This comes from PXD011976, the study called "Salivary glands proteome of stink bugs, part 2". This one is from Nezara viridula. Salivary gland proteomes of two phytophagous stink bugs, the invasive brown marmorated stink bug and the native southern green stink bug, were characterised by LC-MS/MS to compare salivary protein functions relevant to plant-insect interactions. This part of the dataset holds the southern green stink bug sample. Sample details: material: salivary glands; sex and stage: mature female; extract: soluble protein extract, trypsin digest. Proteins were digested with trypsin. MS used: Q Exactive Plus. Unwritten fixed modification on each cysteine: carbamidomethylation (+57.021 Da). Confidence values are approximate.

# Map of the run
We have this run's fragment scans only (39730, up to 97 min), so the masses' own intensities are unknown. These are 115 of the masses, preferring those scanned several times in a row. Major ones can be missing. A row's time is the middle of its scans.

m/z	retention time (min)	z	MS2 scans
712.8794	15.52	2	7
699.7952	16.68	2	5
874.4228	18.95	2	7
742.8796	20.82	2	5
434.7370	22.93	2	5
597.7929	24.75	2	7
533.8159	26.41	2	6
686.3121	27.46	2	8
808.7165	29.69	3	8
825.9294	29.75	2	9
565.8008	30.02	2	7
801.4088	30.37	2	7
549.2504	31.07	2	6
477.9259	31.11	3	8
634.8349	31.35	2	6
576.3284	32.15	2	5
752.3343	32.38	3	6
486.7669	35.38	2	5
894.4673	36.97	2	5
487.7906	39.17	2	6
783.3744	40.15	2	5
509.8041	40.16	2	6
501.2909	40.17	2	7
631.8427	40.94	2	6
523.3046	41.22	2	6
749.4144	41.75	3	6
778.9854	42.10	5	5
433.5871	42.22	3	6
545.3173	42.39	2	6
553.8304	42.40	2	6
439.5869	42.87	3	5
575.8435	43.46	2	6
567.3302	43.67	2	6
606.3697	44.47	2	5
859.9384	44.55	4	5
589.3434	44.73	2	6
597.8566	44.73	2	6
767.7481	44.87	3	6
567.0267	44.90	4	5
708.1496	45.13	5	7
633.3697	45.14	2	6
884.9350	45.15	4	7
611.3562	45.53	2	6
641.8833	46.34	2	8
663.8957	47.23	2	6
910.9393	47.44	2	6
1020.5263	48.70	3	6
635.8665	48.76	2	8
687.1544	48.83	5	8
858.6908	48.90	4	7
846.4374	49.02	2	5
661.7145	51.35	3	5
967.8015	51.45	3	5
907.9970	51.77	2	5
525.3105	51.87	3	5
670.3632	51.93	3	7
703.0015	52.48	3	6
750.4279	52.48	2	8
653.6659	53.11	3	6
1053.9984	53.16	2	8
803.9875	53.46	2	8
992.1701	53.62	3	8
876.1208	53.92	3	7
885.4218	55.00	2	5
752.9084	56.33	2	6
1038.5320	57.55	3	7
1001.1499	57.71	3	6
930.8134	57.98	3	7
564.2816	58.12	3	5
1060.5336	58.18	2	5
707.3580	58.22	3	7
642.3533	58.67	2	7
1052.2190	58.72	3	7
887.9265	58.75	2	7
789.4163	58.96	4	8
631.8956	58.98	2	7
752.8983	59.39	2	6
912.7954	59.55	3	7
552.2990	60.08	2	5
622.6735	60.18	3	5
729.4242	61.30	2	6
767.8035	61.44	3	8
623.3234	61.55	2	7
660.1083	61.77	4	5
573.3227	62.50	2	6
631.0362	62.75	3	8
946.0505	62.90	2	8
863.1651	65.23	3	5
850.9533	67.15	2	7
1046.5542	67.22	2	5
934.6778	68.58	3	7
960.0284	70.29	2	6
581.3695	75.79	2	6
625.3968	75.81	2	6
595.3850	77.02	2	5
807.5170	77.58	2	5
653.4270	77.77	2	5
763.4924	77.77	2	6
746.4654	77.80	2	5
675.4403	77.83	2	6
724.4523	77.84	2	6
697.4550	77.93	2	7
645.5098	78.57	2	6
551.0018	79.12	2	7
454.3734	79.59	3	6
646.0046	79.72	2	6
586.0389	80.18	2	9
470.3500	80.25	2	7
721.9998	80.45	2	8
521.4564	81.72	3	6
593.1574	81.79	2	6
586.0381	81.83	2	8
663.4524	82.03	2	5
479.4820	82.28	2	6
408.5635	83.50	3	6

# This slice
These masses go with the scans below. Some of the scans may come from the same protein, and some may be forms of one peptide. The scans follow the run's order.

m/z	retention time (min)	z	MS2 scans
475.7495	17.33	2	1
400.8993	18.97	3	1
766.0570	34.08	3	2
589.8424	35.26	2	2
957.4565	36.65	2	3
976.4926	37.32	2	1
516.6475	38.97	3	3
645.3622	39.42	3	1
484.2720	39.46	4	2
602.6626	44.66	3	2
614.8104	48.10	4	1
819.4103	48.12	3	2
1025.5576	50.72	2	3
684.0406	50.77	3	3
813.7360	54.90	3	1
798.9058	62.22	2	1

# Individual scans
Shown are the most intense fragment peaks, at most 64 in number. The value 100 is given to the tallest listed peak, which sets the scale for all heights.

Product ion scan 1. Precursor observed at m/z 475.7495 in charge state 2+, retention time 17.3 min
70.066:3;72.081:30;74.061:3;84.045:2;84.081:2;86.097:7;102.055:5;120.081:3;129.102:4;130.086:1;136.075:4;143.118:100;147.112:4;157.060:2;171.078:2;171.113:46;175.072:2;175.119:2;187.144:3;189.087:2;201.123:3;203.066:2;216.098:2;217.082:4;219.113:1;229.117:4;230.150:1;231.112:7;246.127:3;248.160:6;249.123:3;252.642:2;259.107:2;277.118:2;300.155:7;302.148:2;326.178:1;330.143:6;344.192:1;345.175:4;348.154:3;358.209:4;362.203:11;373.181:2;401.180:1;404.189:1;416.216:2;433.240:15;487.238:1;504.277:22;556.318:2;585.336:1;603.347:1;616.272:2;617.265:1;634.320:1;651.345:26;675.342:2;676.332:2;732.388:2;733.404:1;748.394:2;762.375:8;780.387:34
Plausible peptides:
  AVEFAANTK (confidence 99%)
Source protein: transketolase (NEZAVI_LOCUS4462, A0A9P0EC84)
Fragment assignments:
72.081 → imm(V)
74.061 → imm(T)
84.045 → imm(E-H2O)
84.081 → imm(K-NH3)
102.055 → imm(E)
120.081 → imm(F)
129.102 → y1-H2O
130.086 → y1-NH3
143.118 → a2
147.112 → y1
171.113 → b2
201.123 → int. VE-CO
216.098 → int. NT
219.113 → int. FA
229.117 → int. VE
230.150 → y2-H2O
248.160 → y2
249.123 → int. EF-CO
252.642 → y5++
259.107 → int. EF-H2O
277.118 → int. EF
300.155 → b3
326.178 → y6++
330.143 → int. EFA-H2O
344.192 → y3-H2O
345.175 → y3-NH3
348.154 → int. EFA
362.203 → y3
404.189 → int. FAAN
416.216 → y4-NH3
433.240 → y4
504.277 → y5
634.320 → y6-NH3
651.345 → y6
762.375 → y7-H2O
780.387 → y7

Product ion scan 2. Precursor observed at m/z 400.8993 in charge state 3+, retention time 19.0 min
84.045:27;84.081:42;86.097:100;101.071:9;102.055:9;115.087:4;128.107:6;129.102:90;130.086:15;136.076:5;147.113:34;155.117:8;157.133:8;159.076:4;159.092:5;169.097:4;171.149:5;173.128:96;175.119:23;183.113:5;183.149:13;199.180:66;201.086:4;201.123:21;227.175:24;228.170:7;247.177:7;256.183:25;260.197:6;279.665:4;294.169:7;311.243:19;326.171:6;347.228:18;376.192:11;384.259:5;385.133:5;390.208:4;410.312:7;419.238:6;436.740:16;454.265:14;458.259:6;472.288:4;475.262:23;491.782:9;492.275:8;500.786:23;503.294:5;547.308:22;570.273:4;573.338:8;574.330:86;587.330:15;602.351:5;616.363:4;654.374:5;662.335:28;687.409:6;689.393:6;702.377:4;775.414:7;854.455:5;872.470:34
Plausible peptides:
  TVKPIDAESIK (confidence 99%)
Source protein: transketolase (NEZAVI_LOCUS4462, A0A9P0EC84)
Fragment assignments:
84.045 → imm(E-H2O)
84.081 → imm(K-NH3)
86.097 → imm(L/I)
102.055 → imm(E)
129.102 → y1-H2O
130.086 → y1-NH3
147.113 → y1
173.128 → a2
183.113 → b2-H2O
201.086 → int. AE
201.123 → b2
228.170 → int. VK
260.197 → y2
326.171 → int. PID
347.228 → y3
436.740 → y8++
454.265 → int. KPID
458.259 → y4-H2O
491.782 → y9-H2O++
492.275 → y9-NH3++
500.786 → y9++
547.308 → y5
662.335 → y6
775.414 → y7
854.455 → b8
872.470 → y8

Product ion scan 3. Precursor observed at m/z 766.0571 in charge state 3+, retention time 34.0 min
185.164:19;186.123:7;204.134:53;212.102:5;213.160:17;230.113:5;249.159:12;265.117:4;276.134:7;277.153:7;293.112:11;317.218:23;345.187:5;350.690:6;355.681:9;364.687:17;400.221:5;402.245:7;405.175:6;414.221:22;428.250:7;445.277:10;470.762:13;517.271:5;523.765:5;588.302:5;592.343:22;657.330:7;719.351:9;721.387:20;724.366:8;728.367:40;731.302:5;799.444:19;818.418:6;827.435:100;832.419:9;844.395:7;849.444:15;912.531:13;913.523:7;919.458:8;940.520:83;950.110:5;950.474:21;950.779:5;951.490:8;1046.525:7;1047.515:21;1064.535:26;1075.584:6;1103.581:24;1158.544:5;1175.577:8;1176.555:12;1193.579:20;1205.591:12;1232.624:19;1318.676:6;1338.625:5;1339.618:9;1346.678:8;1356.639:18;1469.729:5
Plausible peptides:
  TSRPNTAVLYENTQEFQIGK (confidence 99%)
Source protein: transketolase (NEZAVI_LOCUS4462, A0A9P0EC84)
Fragment assignments:
185.164 → int. VL-CO
186.123 → y2-H2O
204.134 → y2
212.102 → int. PN
213.160 → int. VL
230.113 → int. TQ
249.159 → int. LY-CO
265.117 → int. YE-CO
276.134 → int. FQ
277.153 → int. LY
293.112 → int. YE
317.218 → y3
345.187 → b3
355.681 → b7-H2O++
364.687 → b7++
405.175 → int. QEF
414.221 → b8++
428.250 → y4-NH3
445.277 → y4
470.762 → b9++
523.765 → y9-H2O++
592.343 → y5
657.330 → b6
721.387 → y6
724.366 → b13++
728.367 → b7
799.444 → a8
827.435 → b8
832.419 → y7-NH3
844.395 → b15-NH3++
849.444 → y7
919.458 → y16-NH3++
940.520 → b9
1046.525 → y9-H2O
1047.515 → y9-NH3
1064.535 → y9
1075.584 → a10
1103.581 → b10
1175.577 → y10-H2O
1176.555 → y10-NH3
1193.579 → y10
1232.624 → b11
1318.676 → a12
1338.625 → y11-H2O
1339.618 → y11-NH3
1346.678 → b12
1356.639 → y11
1469.729 → y12

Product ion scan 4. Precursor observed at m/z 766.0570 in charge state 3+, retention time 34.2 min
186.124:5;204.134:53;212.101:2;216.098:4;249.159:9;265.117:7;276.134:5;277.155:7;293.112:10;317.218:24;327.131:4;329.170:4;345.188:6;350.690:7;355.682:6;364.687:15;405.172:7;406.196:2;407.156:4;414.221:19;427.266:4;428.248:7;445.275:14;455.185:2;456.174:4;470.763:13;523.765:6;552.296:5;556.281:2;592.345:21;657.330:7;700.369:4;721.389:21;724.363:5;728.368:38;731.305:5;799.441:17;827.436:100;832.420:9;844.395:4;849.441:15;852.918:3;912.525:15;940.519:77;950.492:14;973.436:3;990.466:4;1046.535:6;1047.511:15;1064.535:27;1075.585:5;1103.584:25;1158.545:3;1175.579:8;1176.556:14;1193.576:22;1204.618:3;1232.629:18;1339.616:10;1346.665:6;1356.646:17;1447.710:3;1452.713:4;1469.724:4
Same precursor as scan 3 and at about the same time. The peaks in common include scan 3's y4, y5, y6, y7, y9, y10, y11 and y12.
Plausible peptides:
  TSRPNTAVLYENTQEFQIGK (confidence 99%)
Source protein: transketolase (NEZAVI_LOCUS4462, A0A9P0EC84)
Fragment assignments:
186.124 → y2-H2O
204.134 → y2
212.101 → int. PN
216.098 → int. NT
249.159 → int. LY-CO
265.117 → int. YE-CO
276.134 → int. FQ
277.155 → int. LY
293.112 → int. YE
317.218 → y3
329.170 → b6++
345.188 → b3
355.682 → b7-H2O++
364.687 → b7++
406.196 → int. LYE
407.156 → int. YEN
414.221 → b8++
427.266 → y4-H2O
428.248 → y4-NH3
445.275 → y4
470.763 → b9++
523.765 → y9-H2O++
552.296 → b10++
556.281 → b5
592.345 → y5
657.330 → b6
700.369 → a7
721.389 → y6
724.363 → b13++
728.368 → b7
799.441 → a8
827.436 → b8
832.420 → y7-NH3
844.395 → b15-NH3++
849.441 → y7
852.918 → b15++
912.525 → a9
940.519 → b9
950.492 → y8
990.466 → b17++
1046.535 → y9-H2O
1047.511 → y9-NH3
1064.535 → y9
1075.585 → a10
1103.584 → b10
1175.579 → y10-H2O
1176.556 → y10-NH3
1193.576 → y10
1232.629 → b11
1339.616 → y11-NH3
1346.665 → b12
1356.646 → y11
1447.710 → b13
1452.713 → y12-NH3
1469.724 → y12

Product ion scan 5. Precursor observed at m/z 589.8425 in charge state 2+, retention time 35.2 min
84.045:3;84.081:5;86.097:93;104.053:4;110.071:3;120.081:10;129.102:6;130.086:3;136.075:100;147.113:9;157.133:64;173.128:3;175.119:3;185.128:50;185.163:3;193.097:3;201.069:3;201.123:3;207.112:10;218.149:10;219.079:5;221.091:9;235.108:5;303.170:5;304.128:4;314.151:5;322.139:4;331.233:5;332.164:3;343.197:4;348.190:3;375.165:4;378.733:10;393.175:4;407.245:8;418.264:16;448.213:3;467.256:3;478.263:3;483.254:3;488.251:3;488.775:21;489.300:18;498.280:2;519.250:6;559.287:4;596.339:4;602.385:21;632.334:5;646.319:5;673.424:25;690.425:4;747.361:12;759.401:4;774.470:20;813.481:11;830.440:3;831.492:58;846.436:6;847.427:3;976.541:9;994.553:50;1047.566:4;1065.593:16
Plausible peptides:
  LAYGTALASIAK (confidence 99%)
Source protein: transketolase (NEZAVI_LOCUS4462, A0A9P0EC84)
Fragment assignments:
84.081 → imm(K-NH3)
86.097 → imm(L/I)
129.102 → y1-H2O
130.086 → y1-NH3
136.075 → imm(Y)
147.113 → y1
157.133 → a2
185.128 → b2
193.097 → int. YG-CO
201.123 → y2-NH3
207.112 → int. AY-CO
218.149 → y2
221.091 → int. YG
235.108 → int. AY
304.128 → int. YGT-H2O
322.139 → int. YGT
331.233 → y3
343.197 → int. GTAL
348.190 → b3
378.733 → y8-H2O++
393.175 → int. AYGT
407.245 → y9-H2O++
418.264 → y4
488.251 → b5-H2O
488.775 → y10-H2O++
489.300 → y5
559.287 → b6-H2O
602.385 → y6
673.424 → y7
774.470 → y8
813.481 → y9-H2O
830.440 → b9-H2O
831.492 → y9
976.541 → y10-H2O
994.553 → y10
1065.593 → y11

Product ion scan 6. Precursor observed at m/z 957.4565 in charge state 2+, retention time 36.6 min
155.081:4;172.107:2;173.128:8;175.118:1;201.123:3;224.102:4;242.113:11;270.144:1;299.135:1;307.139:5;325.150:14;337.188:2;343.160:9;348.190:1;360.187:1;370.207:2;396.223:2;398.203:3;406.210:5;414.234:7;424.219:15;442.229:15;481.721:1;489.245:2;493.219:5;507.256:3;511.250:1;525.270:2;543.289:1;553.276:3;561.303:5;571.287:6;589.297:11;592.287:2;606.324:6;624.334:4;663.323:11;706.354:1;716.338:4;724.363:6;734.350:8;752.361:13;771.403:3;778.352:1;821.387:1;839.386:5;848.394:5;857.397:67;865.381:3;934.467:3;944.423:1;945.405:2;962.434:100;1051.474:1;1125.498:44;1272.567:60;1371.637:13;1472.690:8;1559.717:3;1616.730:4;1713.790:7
Plausible peptides:
  SIPGSTVFYPSDAVSCAR (confidence 99%)
Source protein: transketolase (NEZAVI_LOCUS4462, A0A9P0EC84)
Fragment assignments:
155.081 → int. PG
173.128 → a2
175.118 → y1
201.123 → b2
224.102 → int. PGS-H2O
242.113 → int. PGS
337.188 → b4-H2O
343.160 → int. PGST
348.190 → int. TVF
414.234 → a5
424.219 → b5-H2O
442.229 → b5
481.721 → y9++
493.219 → y4
507.256 → int. VFYP
525.270 → b6-H2O
589.297 → int. PGSTVF
592.287 → y5
624.334 → b7-H2O
663.323 → y6
771.403 → b8-H2O
778.352 → y7
848.394 → y16-H2O++
857.397 → y16++
865.381 → y8
934.467 → b9-H2O
944.423 → y9-H2O
945.405 → y9-NH3
962.434 → y9
1125.498 → y10
1272.567 → y11
1371.637 → y12
1472.690 → y13
1559.717 → y14
1616.730 → y15
1713.790 → y16

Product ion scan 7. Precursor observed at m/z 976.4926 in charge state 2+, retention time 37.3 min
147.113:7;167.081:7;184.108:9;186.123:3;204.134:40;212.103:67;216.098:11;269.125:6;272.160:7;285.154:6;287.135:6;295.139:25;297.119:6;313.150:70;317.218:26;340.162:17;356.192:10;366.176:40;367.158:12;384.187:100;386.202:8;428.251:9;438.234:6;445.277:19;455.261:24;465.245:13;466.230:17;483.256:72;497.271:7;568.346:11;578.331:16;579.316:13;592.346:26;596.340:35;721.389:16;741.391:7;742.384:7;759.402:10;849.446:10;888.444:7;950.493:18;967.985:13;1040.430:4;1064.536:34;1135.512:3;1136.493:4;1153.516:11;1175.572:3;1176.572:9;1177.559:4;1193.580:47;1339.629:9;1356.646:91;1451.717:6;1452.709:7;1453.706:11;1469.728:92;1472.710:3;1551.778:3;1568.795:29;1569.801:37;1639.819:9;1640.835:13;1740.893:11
Compared with scan 4, the neutral mass is about 344.18 Da lighter. Shared peaks include that scan's y5, y6, y7, y8, y9, y10, y11 and y12. Shifted by that mass: scan 4's b5 to 212.103 (b2 here), b6 to 313.150 (b3 here), b7 to 384.187 (b4 here), b8 to 483.256 (b5 here), b9 to 596.340 (b6 here).
Plausible peptides:
  PNTAVLYENTQEFQIGK (confidence 98%)
Source protein: transketolase (NEZAVI_LOCUS4462, A0A9P0EC84)
Fragment assignments:
147.113 → y1
184.108 → a2
186.123 → y2-H2O
204.134 → y2
212.103 → b2
216.098 → int. NT
269.125 → int. NTA-H2O
272.160 → int. TAV
285.154 → a3
287.135 → int. NTA
295.139 → b3-H2O
313.150 → b3
317.218 → y3
356.192 → a4
366.176 → b4-H2O
367.158 → b4-NH3
384.187 → b4
386.202 → int. NTAV
428.251 → y4-NH3
445.277 → y4
455.261 → a5
465.245 → b5-H2O
466.230 → b5-NH3
483.256 → b5
568.346 → a6
578.331 → b6-H2O
579.316 → b6-NH3
592.346 → y5
596.340 → b6
721.389 → y6
741.391 → b7-H2O
742.384 → b7-NH3
759.402 → b7
849.446 → y7
888.444 → b8
950.493 → y8
967.985 → parent-NH3++
1064.536 → y9
1175.572 → y10-H2O
1193.580 → y10
1356.646 → y11
1451.717 → y12-H2O
1452.709 → y12-NH3
1453.706 → y12-NH3 13C
1469.728 → y12
1551.778 → y13-NH3
1568.795 → y13
1569.801 → y13 13C
1639.819 → y14
1640.835 → y14 13C
1740.893 → y15

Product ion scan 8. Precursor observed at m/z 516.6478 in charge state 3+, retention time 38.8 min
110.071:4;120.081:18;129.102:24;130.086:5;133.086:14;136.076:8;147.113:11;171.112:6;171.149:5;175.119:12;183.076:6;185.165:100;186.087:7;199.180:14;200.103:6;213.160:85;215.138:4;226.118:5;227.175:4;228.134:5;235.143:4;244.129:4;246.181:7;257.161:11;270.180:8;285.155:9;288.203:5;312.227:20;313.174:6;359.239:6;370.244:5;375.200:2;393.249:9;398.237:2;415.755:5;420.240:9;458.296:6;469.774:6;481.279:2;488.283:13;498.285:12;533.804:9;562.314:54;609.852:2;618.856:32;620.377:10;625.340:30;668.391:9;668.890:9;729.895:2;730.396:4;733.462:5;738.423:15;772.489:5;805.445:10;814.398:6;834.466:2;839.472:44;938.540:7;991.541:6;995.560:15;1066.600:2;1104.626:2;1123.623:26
Plausible peptides:
  VLVIGAGVTLHEALR (confidence 99%)
Source protein: transketolase (NEZAVI_LOCUS4462, A0A9P0EC84)
Fragment assignments:
110.071 → imm(H)
171.112 → int. IG
175.119 → y1
185.165 → a2
186.087 → int. GAG
213.160 → b2
215.138 → int. TL
228.134 → int. AGV
270.180 → int. VIG
285.155 → int. GAGV
288.203 → y2
312.227 → b3
313.174 → y5++
359.239 → y3
420.240 → y7++
469.774 → y8++
488.283 → y4
498.285 → y9++
533.804 → y10++
562.314 → y11++
609.852 → y12-H2O++
618.856 → y12++
625.340 → y5
668.391 → y13++
668.890 → y13++ 13C
738.423 → y6
839.472 → y7
938.540 → y8
995.560 → y9
1066.600 → y10
1123.623 → y11

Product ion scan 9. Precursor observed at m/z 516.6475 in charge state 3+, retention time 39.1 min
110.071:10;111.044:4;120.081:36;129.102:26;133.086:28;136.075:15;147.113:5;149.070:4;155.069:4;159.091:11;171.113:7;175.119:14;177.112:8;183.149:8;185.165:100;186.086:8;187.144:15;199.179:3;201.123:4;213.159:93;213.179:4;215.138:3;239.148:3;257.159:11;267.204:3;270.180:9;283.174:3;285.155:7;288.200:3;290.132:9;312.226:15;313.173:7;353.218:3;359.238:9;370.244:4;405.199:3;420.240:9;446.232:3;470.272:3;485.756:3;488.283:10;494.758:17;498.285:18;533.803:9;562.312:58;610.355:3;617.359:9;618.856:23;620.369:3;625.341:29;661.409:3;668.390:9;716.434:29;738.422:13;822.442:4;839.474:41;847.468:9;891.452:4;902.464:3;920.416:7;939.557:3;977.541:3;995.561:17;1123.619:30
The same precursor as scan 8 and at about the same time. The peaks in common include that scan's y7++, y9, y9++, y10++, y11, y11++, y12++ and y13++.
Plausible peptides:
  VLVIGAGVTLHEALR (confidence 99%)
Source protein: transketolase (NEZAVI_LOCUS4462, A0A9P0EC84)
Fragment assignments:
110.071 → imm(H)
171.113 → int. IG
175.119 → y1
185.165 → a2
186.086 → int. GAG
187.144 → int. TL-CO
201.123 → int. VT
213.159 → b2
215.138 → int. TL
270.180 → int. VIG
285.155 → int. GAGV
288.200 → y2
312.226 → b3
313.173 → y5++
359.238 → y3
420.240 → y7++
470.272 → y4-H2O
488.283 → y4
498.285 → y9++
533.803 → y10++
562.312 → y11++
618.856 → y12++
625.341 → y5
668.390 → y13++
738.422 → y6
822.442 → y7-NH3
839.474 → y7
977.541 → y9-H2O
995.561 → y9
1123.619 → y11

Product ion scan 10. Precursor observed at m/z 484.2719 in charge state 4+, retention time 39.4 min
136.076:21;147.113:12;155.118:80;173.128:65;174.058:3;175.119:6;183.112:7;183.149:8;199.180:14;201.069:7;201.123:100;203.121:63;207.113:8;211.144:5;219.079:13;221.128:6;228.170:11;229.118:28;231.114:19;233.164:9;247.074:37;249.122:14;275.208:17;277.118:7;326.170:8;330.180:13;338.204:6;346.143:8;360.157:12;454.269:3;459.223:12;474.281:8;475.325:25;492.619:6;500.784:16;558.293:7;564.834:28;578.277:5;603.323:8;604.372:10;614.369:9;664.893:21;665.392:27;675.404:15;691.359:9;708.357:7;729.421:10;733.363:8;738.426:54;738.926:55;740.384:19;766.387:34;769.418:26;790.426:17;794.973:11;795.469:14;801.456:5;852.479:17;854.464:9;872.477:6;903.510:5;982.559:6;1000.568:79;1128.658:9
Plausible peptides:
  VMDLFTVKPIDAESIKK (confidence 99%)
Source protein: transketolase (NEZAVI_LOCUS4462, A0A9P0EC84)
Fragment assignments:
147.113 → y1
203.121 → a2
231.114 → b2
275.208 → y2
326.170 → int. PID
338.204 → y6++
346.143 → b3
360.157 → int. MDL
454.269 → int. KPID
459.223 → b4
475.325 → y4
492.619 → y13+++
500.784 → y9++
564.834 → y10++
604.372 → y5
614.369 → y11++
664.893 → y12++
665.392 → y12++ 13C
675.404 → y6
729.421 → y13-H2O++
738.426 → y13++
738.926 → y13++ 13C
790.426 → y7
794.973 → y14++
795.469 → y14++ 13C
852.479 → y15++
903.510 → y8
982.559 → y9-H2O
1000.568 → y9
1128.658 → y10

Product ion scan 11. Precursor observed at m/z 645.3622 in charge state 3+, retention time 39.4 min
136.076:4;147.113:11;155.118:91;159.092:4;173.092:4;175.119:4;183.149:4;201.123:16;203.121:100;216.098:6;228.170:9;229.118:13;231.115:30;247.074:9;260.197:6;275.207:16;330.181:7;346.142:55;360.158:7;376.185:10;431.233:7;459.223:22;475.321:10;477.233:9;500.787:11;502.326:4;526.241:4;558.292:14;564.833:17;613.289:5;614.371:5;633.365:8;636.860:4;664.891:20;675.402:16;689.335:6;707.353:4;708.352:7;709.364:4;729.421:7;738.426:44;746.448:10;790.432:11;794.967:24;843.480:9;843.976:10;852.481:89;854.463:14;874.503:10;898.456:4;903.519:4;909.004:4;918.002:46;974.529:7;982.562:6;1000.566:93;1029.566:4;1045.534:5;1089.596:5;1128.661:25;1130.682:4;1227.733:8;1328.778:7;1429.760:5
The same neutral mass as scan 10, at another charge and at about the same time. Recurring here: scan 10's y9++, y10, y10++, y11++, y12++, y13++, y14++ and y15++.
Plausible peptides:
  VMDLFTVKPIDAESIKK (confidence 99%)
Source protein: transketolase (NEZAVI_LOCUS4462, A0A9P0EC84)
Fragment assignments:
147.113 → y1
201.123 → int. TV
203.121 → a2
228.170 → int. VK
229.118 → int. DL
231.115 → b2
247.074 → int. MD
275.207 → y2
346.142 → b3
360.158 → int. MDL
376.185 → int. DLF
431.233 → a4
459.223 → b4
475.321 → y4
477.233 → int. DLFT
500.787 → y9++
564.833 → y10++
614.371 → y11++
664.891 → y12++
675.402 → y6
689.335 → b6-H2O
729.421 → y13-H2O++
738.426 → y13++
790.432 → y7
794.967 → y14++
843.480 → y15-H2O++
843.976 → y15-NH3++
852.481 → y15++
903.519 → y8
909.004 → y16-H2O++
918.002 → y16++
982.562 → y9-H2O
1000.566 → y9
1128.661 → y10
1227.733 → y11
1328.778 → y12

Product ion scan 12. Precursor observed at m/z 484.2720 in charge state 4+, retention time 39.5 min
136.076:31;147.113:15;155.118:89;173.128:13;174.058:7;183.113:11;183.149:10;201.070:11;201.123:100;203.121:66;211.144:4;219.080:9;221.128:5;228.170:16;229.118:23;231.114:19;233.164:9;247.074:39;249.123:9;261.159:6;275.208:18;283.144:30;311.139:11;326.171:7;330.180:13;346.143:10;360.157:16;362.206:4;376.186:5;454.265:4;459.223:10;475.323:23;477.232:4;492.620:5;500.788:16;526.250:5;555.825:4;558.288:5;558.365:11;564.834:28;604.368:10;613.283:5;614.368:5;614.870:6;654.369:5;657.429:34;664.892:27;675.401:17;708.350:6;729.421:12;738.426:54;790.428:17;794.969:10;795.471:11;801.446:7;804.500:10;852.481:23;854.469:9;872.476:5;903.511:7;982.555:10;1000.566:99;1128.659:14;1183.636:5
Same precursor as scan 10 and at about the same time. The peaks in common include that scan's y10, y10++, y11++, y12++, y13++, y13+++, y14++ and y15++.
Plausible peptides:
  VMDLFTVKPIDAESIKK (confidence 99%)
Source protein: transketolase (NEZAVI_LOCUS4462, A0A9P0EC84)
Fragment assignments:
147.113 → y1
173.128 → int. TV-CO
183.113 → int. TV-H2O
183.149 → int. PI-CO
201.123 → int. TV
203.121 → a2
211.144 → int. PI
219.080 → int. MD-CO
221.128 → int. FT-CO
228.170 → int. VK
229.118 → int. DL
231.114 → b2
233.164 → int. LF-CO
247.074 → int. MD
249.123 → int. FT
261.159 → int. LF
275.208 → y2
326.171 → int. PID
346.143 → b3
360.157 → int. MDL
362.206 → int. LFT
376.186 → int. DLF
454.265 → int. KPID
459.223 → b4
475.323 → y4
477.232 → int. DLFT
492.620 → y13+++
500.788 → y9++
526.250 → int. PIDAE
555.825 → y10-H2O++
564.834 → y10++
604.368 → y5
613.283 → int. PIDAES
614.368 → y11++
614.870 → y11++ 13C
664.892 → y12++
675.401 → y6
729.421 → y13-H2O++
738.426 → y13++
790.428 → y7
794.969 → y14++
795.471 → y14++ 13C
852.481 → y15++
903.511 → y8
982.555 → y9-H2O
1000.566 → y9
1128.659 → y10

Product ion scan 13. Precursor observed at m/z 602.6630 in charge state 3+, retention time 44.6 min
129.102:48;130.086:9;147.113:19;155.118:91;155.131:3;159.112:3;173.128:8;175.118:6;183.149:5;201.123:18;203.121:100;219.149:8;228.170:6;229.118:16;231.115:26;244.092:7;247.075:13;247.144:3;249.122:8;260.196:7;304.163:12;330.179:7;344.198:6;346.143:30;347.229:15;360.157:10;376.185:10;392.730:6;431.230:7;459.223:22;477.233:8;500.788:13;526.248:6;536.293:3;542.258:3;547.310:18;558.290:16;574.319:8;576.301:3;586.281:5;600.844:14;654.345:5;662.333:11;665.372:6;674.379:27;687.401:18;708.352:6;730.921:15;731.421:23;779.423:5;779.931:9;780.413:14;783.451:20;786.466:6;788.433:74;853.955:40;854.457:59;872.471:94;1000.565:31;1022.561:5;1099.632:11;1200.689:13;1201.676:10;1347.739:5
Against scan 10, the neutral mass is about 128.09 Da lighter. Shared peaks include scan 10's b2, b3, b4 and y1. Shifted by that mass: that scan's y4 to 347.229 (y3 here), y6 to 547.310 (y5 here), y7 to 662.333 (y6 here), y9 to 872.471 (y8 here), y10 to 1000.565 (y9 here).
Plausible peptides:
  VMDLFTVKPIDAESIK (confidence 99%)
Source protein: transketolase (NEZAVI_LOCUS4462, A0A9P0EC84)
Fragment assignments:
129.102 → y1-H2O
130.086 → y1-NH3
147.113 → y1
173.128 → int. TV-CO
201.123 → int. TV
203.121 → a2
228.170 → int. VK
229.118 → int. DL
231.115 → b2
247.075 → int. MD
249.122 → int. FT
260.196 → y2
346.143 → b3
347.229 → y3
360.157 → int. MDL
376.185 → int. DLF
431.230 → a4
459.223 → b4
477.233 → int. DLFT
500.788 → y9++
526.248 → int. PIDAE
547.310 → y5
600.844 → y11++
662.333 → y6
665.372 → y12-H2O++
674.379 → y12++
730.921 → y13++
731.421 → y13++ 13C
779.423 → y14-H2O++
779.931 → y14-H2O++ 13C
788.433 → y14++
853.955 → y15++
854.457 → y8-H2O
872.471 → y8
1000.565 → y9
1099.632 → y10
1200.689 → y11
1347.739 → y12

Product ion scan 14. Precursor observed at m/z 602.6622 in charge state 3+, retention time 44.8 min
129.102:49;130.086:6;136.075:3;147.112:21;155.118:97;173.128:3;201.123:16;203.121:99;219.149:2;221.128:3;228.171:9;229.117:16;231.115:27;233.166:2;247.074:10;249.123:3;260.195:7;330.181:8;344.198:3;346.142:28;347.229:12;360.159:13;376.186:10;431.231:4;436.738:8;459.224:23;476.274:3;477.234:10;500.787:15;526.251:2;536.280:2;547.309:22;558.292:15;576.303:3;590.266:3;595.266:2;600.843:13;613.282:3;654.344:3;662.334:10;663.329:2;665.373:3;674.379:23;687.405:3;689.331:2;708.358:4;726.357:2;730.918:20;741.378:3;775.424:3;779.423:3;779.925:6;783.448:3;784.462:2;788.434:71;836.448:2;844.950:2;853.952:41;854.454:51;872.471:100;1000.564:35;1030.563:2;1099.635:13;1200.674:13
The same precursor as scan 13 and at about the same time. Shared peaks include scan 13's y9++, y10, y11, y11++, y12++, y13++, y14++ and y15++.
Plausible peptides:
  VMDLFTVKPIDAESIK (confidence 99%)
Source protein: transketolase (NEZAVI_LOCUS4462, A0A9P0EC84)
Fragment assignments:
129.102 → y1-H2O
130.086 → y1-NH3
147.112 → y1
173.128 → int. TV-CO
201.123 → int. TV
203.121 → a2
221.128 → int. FT-CO
228.171 → int. VK
229.117 → int. DL
231.115 → b2
247.074 → int. MD
249.123 → int. FT
260.195 → y2
346.142 → b3
347.229 → y3
360.159 → int. MDL
376.186 → int. DLF
431.231 → a4
436.738 → y8++
459.224 → b4
476.274 → y4
477.234 → int. DLFT
500.787 → y9++
526.251 → int. PIDAE
547.309 → y5
600.843 → y11++
613.282 → int. PIDAES
662.334 → y6
665.373 → y12-H2O++
674.379 → y12++
689.331 → b6-H2O
730.918 → y13++
775.424 → y7
779.423 → y14-H2O++
779.925 → y14-NH3++
788.434 → y14++
844.950 → y15-H2O++
853.952 → y15++
854.454 → y8-H2O
872.471 → y8
1000.564 → y9
1099.635 → y10
1200.674 → y11

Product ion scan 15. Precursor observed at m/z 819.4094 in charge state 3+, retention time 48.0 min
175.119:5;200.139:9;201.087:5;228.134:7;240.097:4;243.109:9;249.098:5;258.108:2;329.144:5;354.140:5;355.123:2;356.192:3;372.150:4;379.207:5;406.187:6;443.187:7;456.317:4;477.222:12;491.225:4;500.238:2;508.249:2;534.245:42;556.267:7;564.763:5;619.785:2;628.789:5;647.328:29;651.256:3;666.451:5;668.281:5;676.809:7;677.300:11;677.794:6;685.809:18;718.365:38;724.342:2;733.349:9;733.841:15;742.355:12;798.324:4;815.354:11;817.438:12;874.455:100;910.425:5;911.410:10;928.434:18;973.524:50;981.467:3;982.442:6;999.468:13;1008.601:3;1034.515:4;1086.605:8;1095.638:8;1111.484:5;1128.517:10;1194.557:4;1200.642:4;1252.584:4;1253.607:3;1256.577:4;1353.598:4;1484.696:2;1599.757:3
Plausible peptides:
  QHIECFIAEQNLVGVAIGAACR (confidence 99%)
Source protein: transketolase (NEZAVI_LOCUS4462, A0A9P0EC84)
Fragment assignments:
175.119 → y1
200.139 → int. NL-CO
201.087 → int. AE
228.134 → int. NL
240.097 → int. EQ-H2O
243.109 → int. QN
249.098 → b2-NH3
258.108 → int. EQ
329.144 → int. AEQ
354.140 → int. EQN-H2O
356.192 → int. QNL
372.150 → int. EQN
379.207 → b3
406.187 → y3
443.187 → int. AEQN
477.222 → y4
491.225 → b4-NH3
500.238 → b8++
508.249 → b4
534.245 → y5
564.763 → b9++
619.785 → b10-H2O++
628.789 → b10++
647.328 → y6
651.256 → b5-NH3
668.281 → b5
676.809 → b11-H2O++
677.300 → b11-NH3++
685.809 → b11++
718.365 → y7
733.349 → b12-H2O++
733.841 → b12-NH3++
742.355 → b12++
798.324 → b6-NH3
815.354 → b6
817.438 → y8
874.455 → y9
910.425 → b7-H2O
911.410 → b7-NH3
928.434 → b7
973.524 → y10
981.467 → b8-H2O
982.442 → b8-NH3
999.468 → b8
1086.605 → y11
1111.484 → b9-NH3
1128.517 → b9
1200.642 → y12
1256.577 → b10
1353.598 → b11-NH3

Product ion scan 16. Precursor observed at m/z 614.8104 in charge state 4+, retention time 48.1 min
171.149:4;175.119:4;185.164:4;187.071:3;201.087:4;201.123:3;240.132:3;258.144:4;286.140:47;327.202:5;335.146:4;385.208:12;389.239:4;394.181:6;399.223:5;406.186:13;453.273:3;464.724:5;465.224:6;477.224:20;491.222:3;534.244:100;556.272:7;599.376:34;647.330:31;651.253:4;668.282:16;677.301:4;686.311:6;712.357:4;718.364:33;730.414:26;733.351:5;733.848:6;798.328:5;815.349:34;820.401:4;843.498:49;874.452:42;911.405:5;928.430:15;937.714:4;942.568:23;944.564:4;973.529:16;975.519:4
Same neutral mass as scan 15, at another charge and at about the same time. Recurring here: that scan's y1, y3, y4, y5, y6, y7, y9 and y10.
Plausible peptides:
  QHIECFIAEQNLVGVAIGAACR (confidence 99%)
Source protein: transketolase (NEZAVI_LOCUS4462, A0A9P0EC84)
Fragment assignments:
175.119 → y1
201.087 → int. AE
327.202 → int. NLV
335.146 → y2
406.186 → y3
464.724 → b7++
465.224 → b7++ 13C
477.224 → y4
491.222 → b4-NH3
534.244 → y5
647.330 → y6
651.253 → b5-NH3
668.282 → b5
677.301 → b11-NH3++
718.364 → y7
733.351 → b12-H2O++
733.848 → b12-NH3++
798.328 → b6-NH3
815.349 → b6
820.401 → b14++
874.452 → y9
911.405 → b7-NH3
928.430 → b7
973.529 → y10
Likely also present: ADVVLMPLLEK, charge 2, m/z 614.35; its peaks: b2 187.071, b3 286.140, b4 385.208, y3 389.239, y5 599.376, y6 730.414, y7 843.498, y8 942.568

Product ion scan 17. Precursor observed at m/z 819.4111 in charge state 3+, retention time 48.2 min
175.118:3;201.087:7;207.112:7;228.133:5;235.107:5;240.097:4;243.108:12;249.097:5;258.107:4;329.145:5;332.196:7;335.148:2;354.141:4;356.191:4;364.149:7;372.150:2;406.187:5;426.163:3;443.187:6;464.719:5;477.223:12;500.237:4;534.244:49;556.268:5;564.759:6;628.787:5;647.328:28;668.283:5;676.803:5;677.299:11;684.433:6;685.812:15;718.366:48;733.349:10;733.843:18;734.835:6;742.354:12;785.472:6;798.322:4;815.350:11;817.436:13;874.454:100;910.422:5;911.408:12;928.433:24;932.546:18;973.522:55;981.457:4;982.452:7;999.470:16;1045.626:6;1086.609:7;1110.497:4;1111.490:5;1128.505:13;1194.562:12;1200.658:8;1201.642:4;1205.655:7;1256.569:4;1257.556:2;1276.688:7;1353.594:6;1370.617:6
Same neutral mass as scan 16, at another charge and at about the same time. Recurring here: scan 16's y2, y3, y4, y5, y6, y7, y9 and y10.
Plausible peptides:
  QHIECFIAEQNLVGVAIGAACR (confidence 99%)
Source protein: transketolase (NEZAVI_LOCUS4462, A0A9P0EC84)
Fragment assignments:
175.118 → y1
201.087 → int. AE
228.133 → int. NL
240.097 → int. EQ-H2O
243.108 → int. QN
249.097 → b2-NH3
258.107 → int. EQ
329.145 → int. AEQ
332.196 → int. FIA
335.148 → y2
354.141 → int. EQN-H2O
356.191 → int. QNL
372.150 → int. EQN
406.187 → y3
443.187 → int. AEQN
464.719 → b7++
477.223 → y4
500.237 → b8++
534.244 → y5
564.759 → b9++
628.787 → b10++
647.328 → y6
668.283 → b5
676.803 → b11-H2O++
677.299 → b11-NH3++
685.812 → b11++
718.366 → y7
733.349 → b12-H2O++
733.843 → b12-NH3++
742.354 → b12++
798.322 → b6-NH3
815.350 → b6
817.436 → y8
874.454 → y9
910.422 → b7-H2O
911.408 → b7-NH3
928.433 → b7
973.522 → y10
981.457 → b8-H2O
982.452 → b8-NH3
999.470 → b8
1086.609 → y11
1110.497 → b9-H2O
1111.490 → b9-NH3
1128.505 → b9
1200.658 → y12
1256.569 → b10
1353.594 → b11-NH3
1370.617 → b11

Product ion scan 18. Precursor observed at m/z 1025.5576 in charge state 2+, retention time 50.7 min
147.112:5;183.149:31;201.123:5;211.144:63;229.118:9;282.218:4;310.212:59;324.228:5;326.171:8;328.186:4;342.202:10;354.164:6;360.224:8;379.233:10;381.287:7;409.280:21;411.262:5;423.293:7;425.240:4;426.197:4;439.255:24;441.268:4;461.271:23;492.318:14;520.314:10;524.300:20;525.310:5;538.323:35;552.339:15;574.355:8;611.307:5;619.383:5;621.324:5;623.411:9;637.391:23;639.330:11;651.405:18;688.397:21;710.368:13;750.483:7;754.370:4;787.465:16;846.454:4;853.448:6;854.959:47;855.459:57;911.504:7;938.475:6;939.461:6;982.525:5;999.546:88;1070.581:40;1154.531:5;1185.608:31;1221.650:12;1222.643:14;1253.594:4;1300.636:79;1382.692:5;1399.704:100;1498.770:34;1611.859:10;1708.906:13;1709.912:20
Plausible peptides:
  LDIPLVVDDAPDVNITNVK (confidence 99%)
Source protein: transketolase (NEZAVI_LOCUS4462, A0A9P0EC84)
Fragment assignments:
147.112 → y1
183.149 → int. IP-CO
201.123 → a2
211.144 → int. IP
229.118 → b2
310.212 → int. PLV
324.228 → int. IPL
326.171 → int. DIP
342.202 → b3
360.224 → y3
409.280 → int. PLVV
411.262 → a4
423.293 → int. IPLV
426.197 → int. PDVN
439.255 → b4
461.271 → y4
552.339 → b5
574.355 → y5
623.411 → a6
639.330 → int. PLVVDD
651.405 → b6
688.397 → y6
787.465 → y7
854.959 → y16++
855.459 → y16++ 13C
911.504 → y17++
982.525 → y9-NH3
999.546 → y9
1070.581 → y10
1185.608 → y11
1300.636 → y12
1399.704 → y13
1498.770 → y14
1611.859 → y15
1708.906 → y16
1709.912 → y16 13C

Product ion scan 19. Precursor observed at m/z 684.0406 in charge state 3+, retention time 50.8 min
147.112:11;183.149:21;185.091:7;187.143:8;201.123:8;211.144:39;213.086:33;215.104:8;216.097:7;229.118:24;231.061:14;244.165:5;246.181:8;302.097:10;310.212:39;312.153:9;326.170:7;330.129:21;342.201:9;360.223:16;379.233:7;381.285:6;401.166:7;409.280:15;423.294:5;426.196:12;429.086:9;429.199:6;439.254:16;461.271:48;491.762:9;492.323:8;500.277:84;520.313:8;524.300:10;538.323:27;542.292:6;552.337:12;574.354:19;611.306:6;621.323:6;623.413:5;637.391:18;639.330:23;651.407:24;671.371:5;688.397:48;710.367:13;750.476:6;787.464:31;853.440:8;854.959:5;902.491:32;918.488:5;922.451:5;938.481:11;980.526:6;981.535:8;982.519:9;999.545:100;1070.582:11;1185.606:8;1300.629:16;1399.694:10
Same neutral mass as scan 18, at another charge and at about the same time. The peaks in common include that scan's y6, y7, y9, y10, y11, y12, y13 and y16++.
Plausible peptides:
  LDIPLVVDDAPDVNITNVK (confidence 99%)
Source protein: transketolase (NEZAVI_LOCUS4462, A0A9P0EC84)
Fragment assignments:
147.112 → y1
183.149 → int. IP-CO
185.091 → int. PD-CO
201.123 → a2
211.144 → int. IP
213.086 → int. PD
215.104 → int. VD
216.097 → int. TN
229.118 → b2
231.061 → int. DD
246.181 → y2
302.097 → int. DDA
310.212 → int. PLV
312.153 → int. PDV
326.170 → int. DIP
330.129 → int. VDD
342.201 → b3
360.223 → y3
401.166 → int. VDDA
409.280 → int. PLVV
423.294 → int. IPLV
426.196 → int. PDVN
429.199 → int. VVDD
439.254 → b4
461.271 → y4
491.762 → y9-NH3++
500.277 → y9++
552.337 → b5
574.354 → y5
623.413 → a6
639.330 → int. PLVVDD
651.407 → b6
671.371 → y6-NH3
688.397 → y6
750.476 → b7
787.464 → y7
854.959 → y16++
902.491 → y8
980.526 → b9
981.535 → y9-H2O
982.519 → y9-NH3
999.545 → y9
1070.582 → y10
1185.606 → y11
1300.629 → y12
1399.694 → y13

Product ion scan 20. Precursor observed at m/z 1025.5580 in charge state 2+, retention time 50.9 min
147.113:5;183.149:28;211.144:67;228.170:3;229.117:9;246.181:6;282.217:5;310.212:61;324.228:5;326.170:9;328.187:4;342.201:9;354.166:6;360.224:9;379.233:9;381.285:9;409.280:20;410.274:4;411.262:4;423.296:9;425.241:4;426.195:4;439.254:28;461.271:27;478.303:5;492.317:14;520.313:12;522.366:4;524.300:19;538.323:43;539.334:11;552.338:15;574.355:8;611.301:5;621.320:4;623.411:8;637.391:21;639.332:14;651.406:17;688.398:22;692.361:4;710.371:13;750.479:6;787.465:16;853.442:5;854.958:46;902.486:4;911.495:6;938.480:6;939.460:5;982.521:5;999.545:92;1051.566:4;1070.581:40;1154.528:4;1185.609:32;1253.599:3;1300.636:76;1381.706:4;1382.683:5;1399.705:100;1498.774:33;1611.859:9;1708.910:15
Same precursor as scan 18 and at about the same time. The peaks in common include that scan's y11, y12, y13, y14, y15, y16, y16++ and y17++.
Plausible peptides:
  LDIPLVVDDAPDVNITNVK (confidence 99%)
Source protein: transketolase (NEZAVI_LOCUS4462, A0A9P0EC84)
Fragment assignments:
147.113 → y1
183.149 → int. IP-CO
211.144 → int. IP
228.170 → y2-H2O
229.117 → b2
246.181 → y2
310.212 → int. PLV
324.228 → int. IPL
326.170 → int. DIP
342.201 → b3
360.224 → y3
409.280 → int. PLVV
411.262 → a4
423.296 → int. IPLV
426.195 → int. PDVN
439.254 → b4
461.271 → y4
552.338 → b5
574.355 → y5
623.411 → a6
639.332 → int. PLVVDD
651.406 → b6
688.398 → y6
750.479 → b7
787.465 → y7
854.958 → y16++
902.486 → y8
911.495 → y17++
982.521 → y9-NH3
999.545 → y9
1051.566 → b10
1070.581 → y10
1185.609 → y11
1300.636 → y12
1382.683 → y13-NH3
1399.705 → y13
1498.774 → y14
1611.859 → y15
1708.910 → y16

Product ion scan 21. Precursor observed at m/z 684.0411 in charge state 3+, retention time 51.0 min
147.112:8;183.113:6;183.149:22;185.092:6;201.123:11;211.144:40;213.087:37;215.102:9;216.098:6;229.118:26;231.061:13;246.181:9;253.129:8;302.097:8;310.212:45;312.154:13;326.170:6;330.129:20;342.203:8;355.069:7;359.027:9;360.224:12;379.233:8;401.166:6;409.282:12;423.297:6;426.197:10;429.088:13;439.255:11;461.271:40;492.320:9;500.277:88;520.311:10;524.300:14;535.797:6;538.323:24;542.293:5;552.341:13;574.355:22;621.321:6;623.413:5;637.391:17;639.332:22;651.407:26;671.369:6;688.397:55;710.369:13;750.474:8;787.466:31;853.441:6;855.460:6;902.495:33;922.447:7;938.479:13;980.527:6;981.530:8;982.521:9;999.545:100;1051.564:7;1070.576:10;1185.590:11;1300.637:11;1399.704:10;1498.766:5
Same neutral mass as scan 20, at another charge and at about the same time. Recurring here: scan 20's y6, y7, y8, y9, y10, y12, y13 and y14.
Plausible peptides:
  LDIPLVVDDAPDVNITNVK (confidence 99%)
Source protein: transketolase (NEZAVI_LOCUS4462, A0A9P0EC84)
Fragment assignments:
147.112 → y1
183.149 → int. IP-CO
185.092 → int. PD-CO
201.123 → a2
211.144 → int. IP
213.087 → int. PD
215.102 → int. VD
216.098 → int. TN
229.118 → b2
231.061 → int. DD
246.181 → y2
302.097 → int. DDA
310.212 → int. PLV
312.154 → int. PDV
326.170 → int. DIP
330.129 → int. VDD
342.203 → b3
360.224 → y3
401.166 → int. VDDA
409.282 → int. PLVV
423.297 → int. IPLV
426.197 → int. PDVN
439.255 → b4
461.271 → y4
500.277 → y9++
535.797 → y10++
552.341 → b5
574.355 → y5
623.413 → a6
639.332 → int. PLVVDD
651.407 → b6
671.369 → y6-NH3
688.397 → y6
750.474 → b7
787.466 → y7
902.495 → y8
980.527 → b9
981.530 → y9-H2O
982.521 → y9-NH3
999.545 → y9
1051.564 → b10
1070.576 → y10
1300.637 → y12
1399.704 → y13
1498.766 → y14

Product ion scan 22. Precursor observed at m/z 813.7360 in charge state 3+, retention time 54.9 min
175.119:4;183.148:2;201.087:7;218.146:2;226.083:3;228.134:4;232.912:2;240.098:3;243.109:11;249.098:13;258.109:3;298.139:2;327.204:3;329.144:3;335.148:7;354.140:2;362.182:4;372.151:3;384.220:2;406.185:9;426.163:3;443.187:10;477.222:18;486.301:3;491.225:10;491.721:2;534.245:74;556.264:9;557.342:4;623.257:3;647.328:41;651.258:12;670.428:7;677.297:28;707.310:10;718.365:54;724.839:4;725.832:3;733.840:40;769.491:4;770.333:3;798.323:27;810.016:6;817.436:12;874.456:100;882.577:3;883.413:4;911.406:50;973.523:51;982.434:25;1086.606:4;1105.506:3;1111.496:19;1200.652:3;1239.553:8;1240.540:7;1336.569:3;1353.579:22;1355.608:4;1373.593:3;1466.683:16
Compared with scan 15, the neutral mass is about 17.02 Da lighter. Recurring here: that scan's y5, y6, y7, y8, y9, y10, y11 and y12. Moved by the same mass: that scan's b3 to 362.182, b4 to 491.225, b5 to 651.258, b6 to 798.323, b7 to 911.406.
Plausible peptides:
  [Gln->pyro-Glu]-QHIECFIAEQNLVGVAIGAACR (confidence 99%)
Source protein: transketolase (NEZAVI_LOCUS4462, A0A9P0EC84)
Fragment assignments:
175.119 → y1
201.087 → int. AE
228.134 → int. NL
240.098 → int. EQ-H2O
243.109 → int. QN
249.098 → b2
258.109 → int. EQ
327.204 → int. NLV
329.144 → int. AEQ
335.148 → y2
354.140 → int. EQN-H2O
362.182 → b3
372.151 → int. EQN
384.220 → int. NLVG
406.185 → y3
443.187 → int. AEQN
477.222 → y4
491.225 → b4
491.721 → b8++
534.245 → y5
623.257 → a5
647.328 → y6
651.258 → b5
677.297 → b11++
718.365 → y7
724.839 → b12-H2O++
733.840 → b12++
770.333 → a6
798.323 → b6
817.436 → y8
874.456 → y9
883.413 → a7
911.406 → b7
973.523 → y10
982.434 → b8
1086.606 → y11
1111.496 → b9
1200.652 → y12
1239.553 → b10
1336.569 → b11-NH3
1353.579 → b11
1466.683 → b12
Likely also present: GYNHASDASLNDISILVLATPIR, charge 3, m/z 814.10; its peaks: y4 486.301, y5 557.342, y6 670.428, y7 769.491, y8 882.577

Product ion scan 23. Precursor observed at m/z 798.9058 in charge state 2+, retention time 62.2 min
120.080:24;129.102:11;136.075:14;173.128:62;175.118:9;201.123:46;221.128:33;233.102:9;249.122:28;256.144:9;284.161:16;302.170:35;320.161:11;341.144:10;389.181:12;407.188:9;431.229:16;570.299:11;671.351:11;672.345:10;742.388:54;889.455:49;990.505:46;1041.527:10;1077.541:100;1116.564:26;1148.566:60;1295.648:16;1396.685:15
Plausible peptides:
  SITFASTFATFFTR (confidence 99%)
Source protein: transketolase (NEZAVI_LOCUS4462, A0A9P0EC84)
Fragment assignments:
120.080 → imm(F)
173.128 → a2
175.118 → y1
201.123 → b2
221.128 → int. TF-CO
249.122 → int. TF
284.161 → b3-H2O
302.170 → b3
320.161 → int. TFA
431.229 → b4-H2O
570.299 → y4
671.351 → y5
742.388 → y6
889.455 → y7
990.505 → y8
1077.541 → y9
1148.566 → y10
1295.648 → y11
1396.685 → y12

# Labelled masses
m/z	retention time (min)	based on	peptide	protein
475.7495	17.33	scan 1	AVEFAANTK	transketolase (A0A9P0EC84)
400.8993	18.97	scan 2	TVKPIDAESIK	transketolase (A0A9P0EC84)
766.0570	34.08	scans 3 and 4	TSRPNTAVLYENTQEFQIGK	transketolase (A0A9P0EC84)
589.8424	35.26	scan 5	LAYGTALASIAK	transketolase (A0A9P0EC84)
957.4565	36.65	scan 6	SIPGSTVFYPSDAVSCAR	transketolase (A0A9P0EC84)
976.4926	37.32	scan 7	PNTAVLYENTQEFQIGK	transketolase (A0A9P0EC84)
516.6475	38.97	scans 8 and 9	VLVIGAGVTLHEALR	transketolase (A0A9P0EC84)
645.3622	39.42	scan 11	VMDLFTVKPIDAESIKK	transketolase (A0A9P0EC84)
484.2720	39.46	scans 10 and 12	VMDLFTVKPIDAESIKK	transketolase (A0A9P0EC84)
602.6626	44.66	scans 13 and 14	VMDLFTVKPIDAESIK	transketolase (A0A9P0EC84)
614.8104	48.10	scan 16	QHIECFIAEQNLVGVAIGAACR	transketolase (A0A9P0EC84)
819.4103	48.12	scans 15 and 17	QHIECFIAEQNLVGVAIGAACR	transketolase (A0A9P0EC84)
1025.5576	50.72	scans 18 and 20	LDIPLVVDDAPDVNITNVK	transketolase (A0A9P0EC84)
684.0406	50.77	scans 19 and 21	LDIPLVVDDAPDVNITNVK	transketolase (A0A9P0EC84)
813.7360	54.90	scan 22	[Gln->pyro-Glu]-QHIECFIAEQNLVGVAIGAACR	transketolase (A0A9P0EC84)
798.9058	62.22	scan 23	SITFASTFATFFTR	transketolase (A0A9P0EC84)

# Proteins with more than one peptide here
- Scans 1, 2, 3, 4, 5, 6, 7, 8, 9, 10, 11, 12, 13, 14, 15, 16, 17, 18, 19, 20, 21, 22 and 23: 12 peptides of transketolase (NEZAVI_LOCUS4462, A0A9P0EC84). These scans cover residues 284-302, 319-330, 358-379, 382-395, 439-465, 472-491, 503-517 and 531-547 of its 621 residues.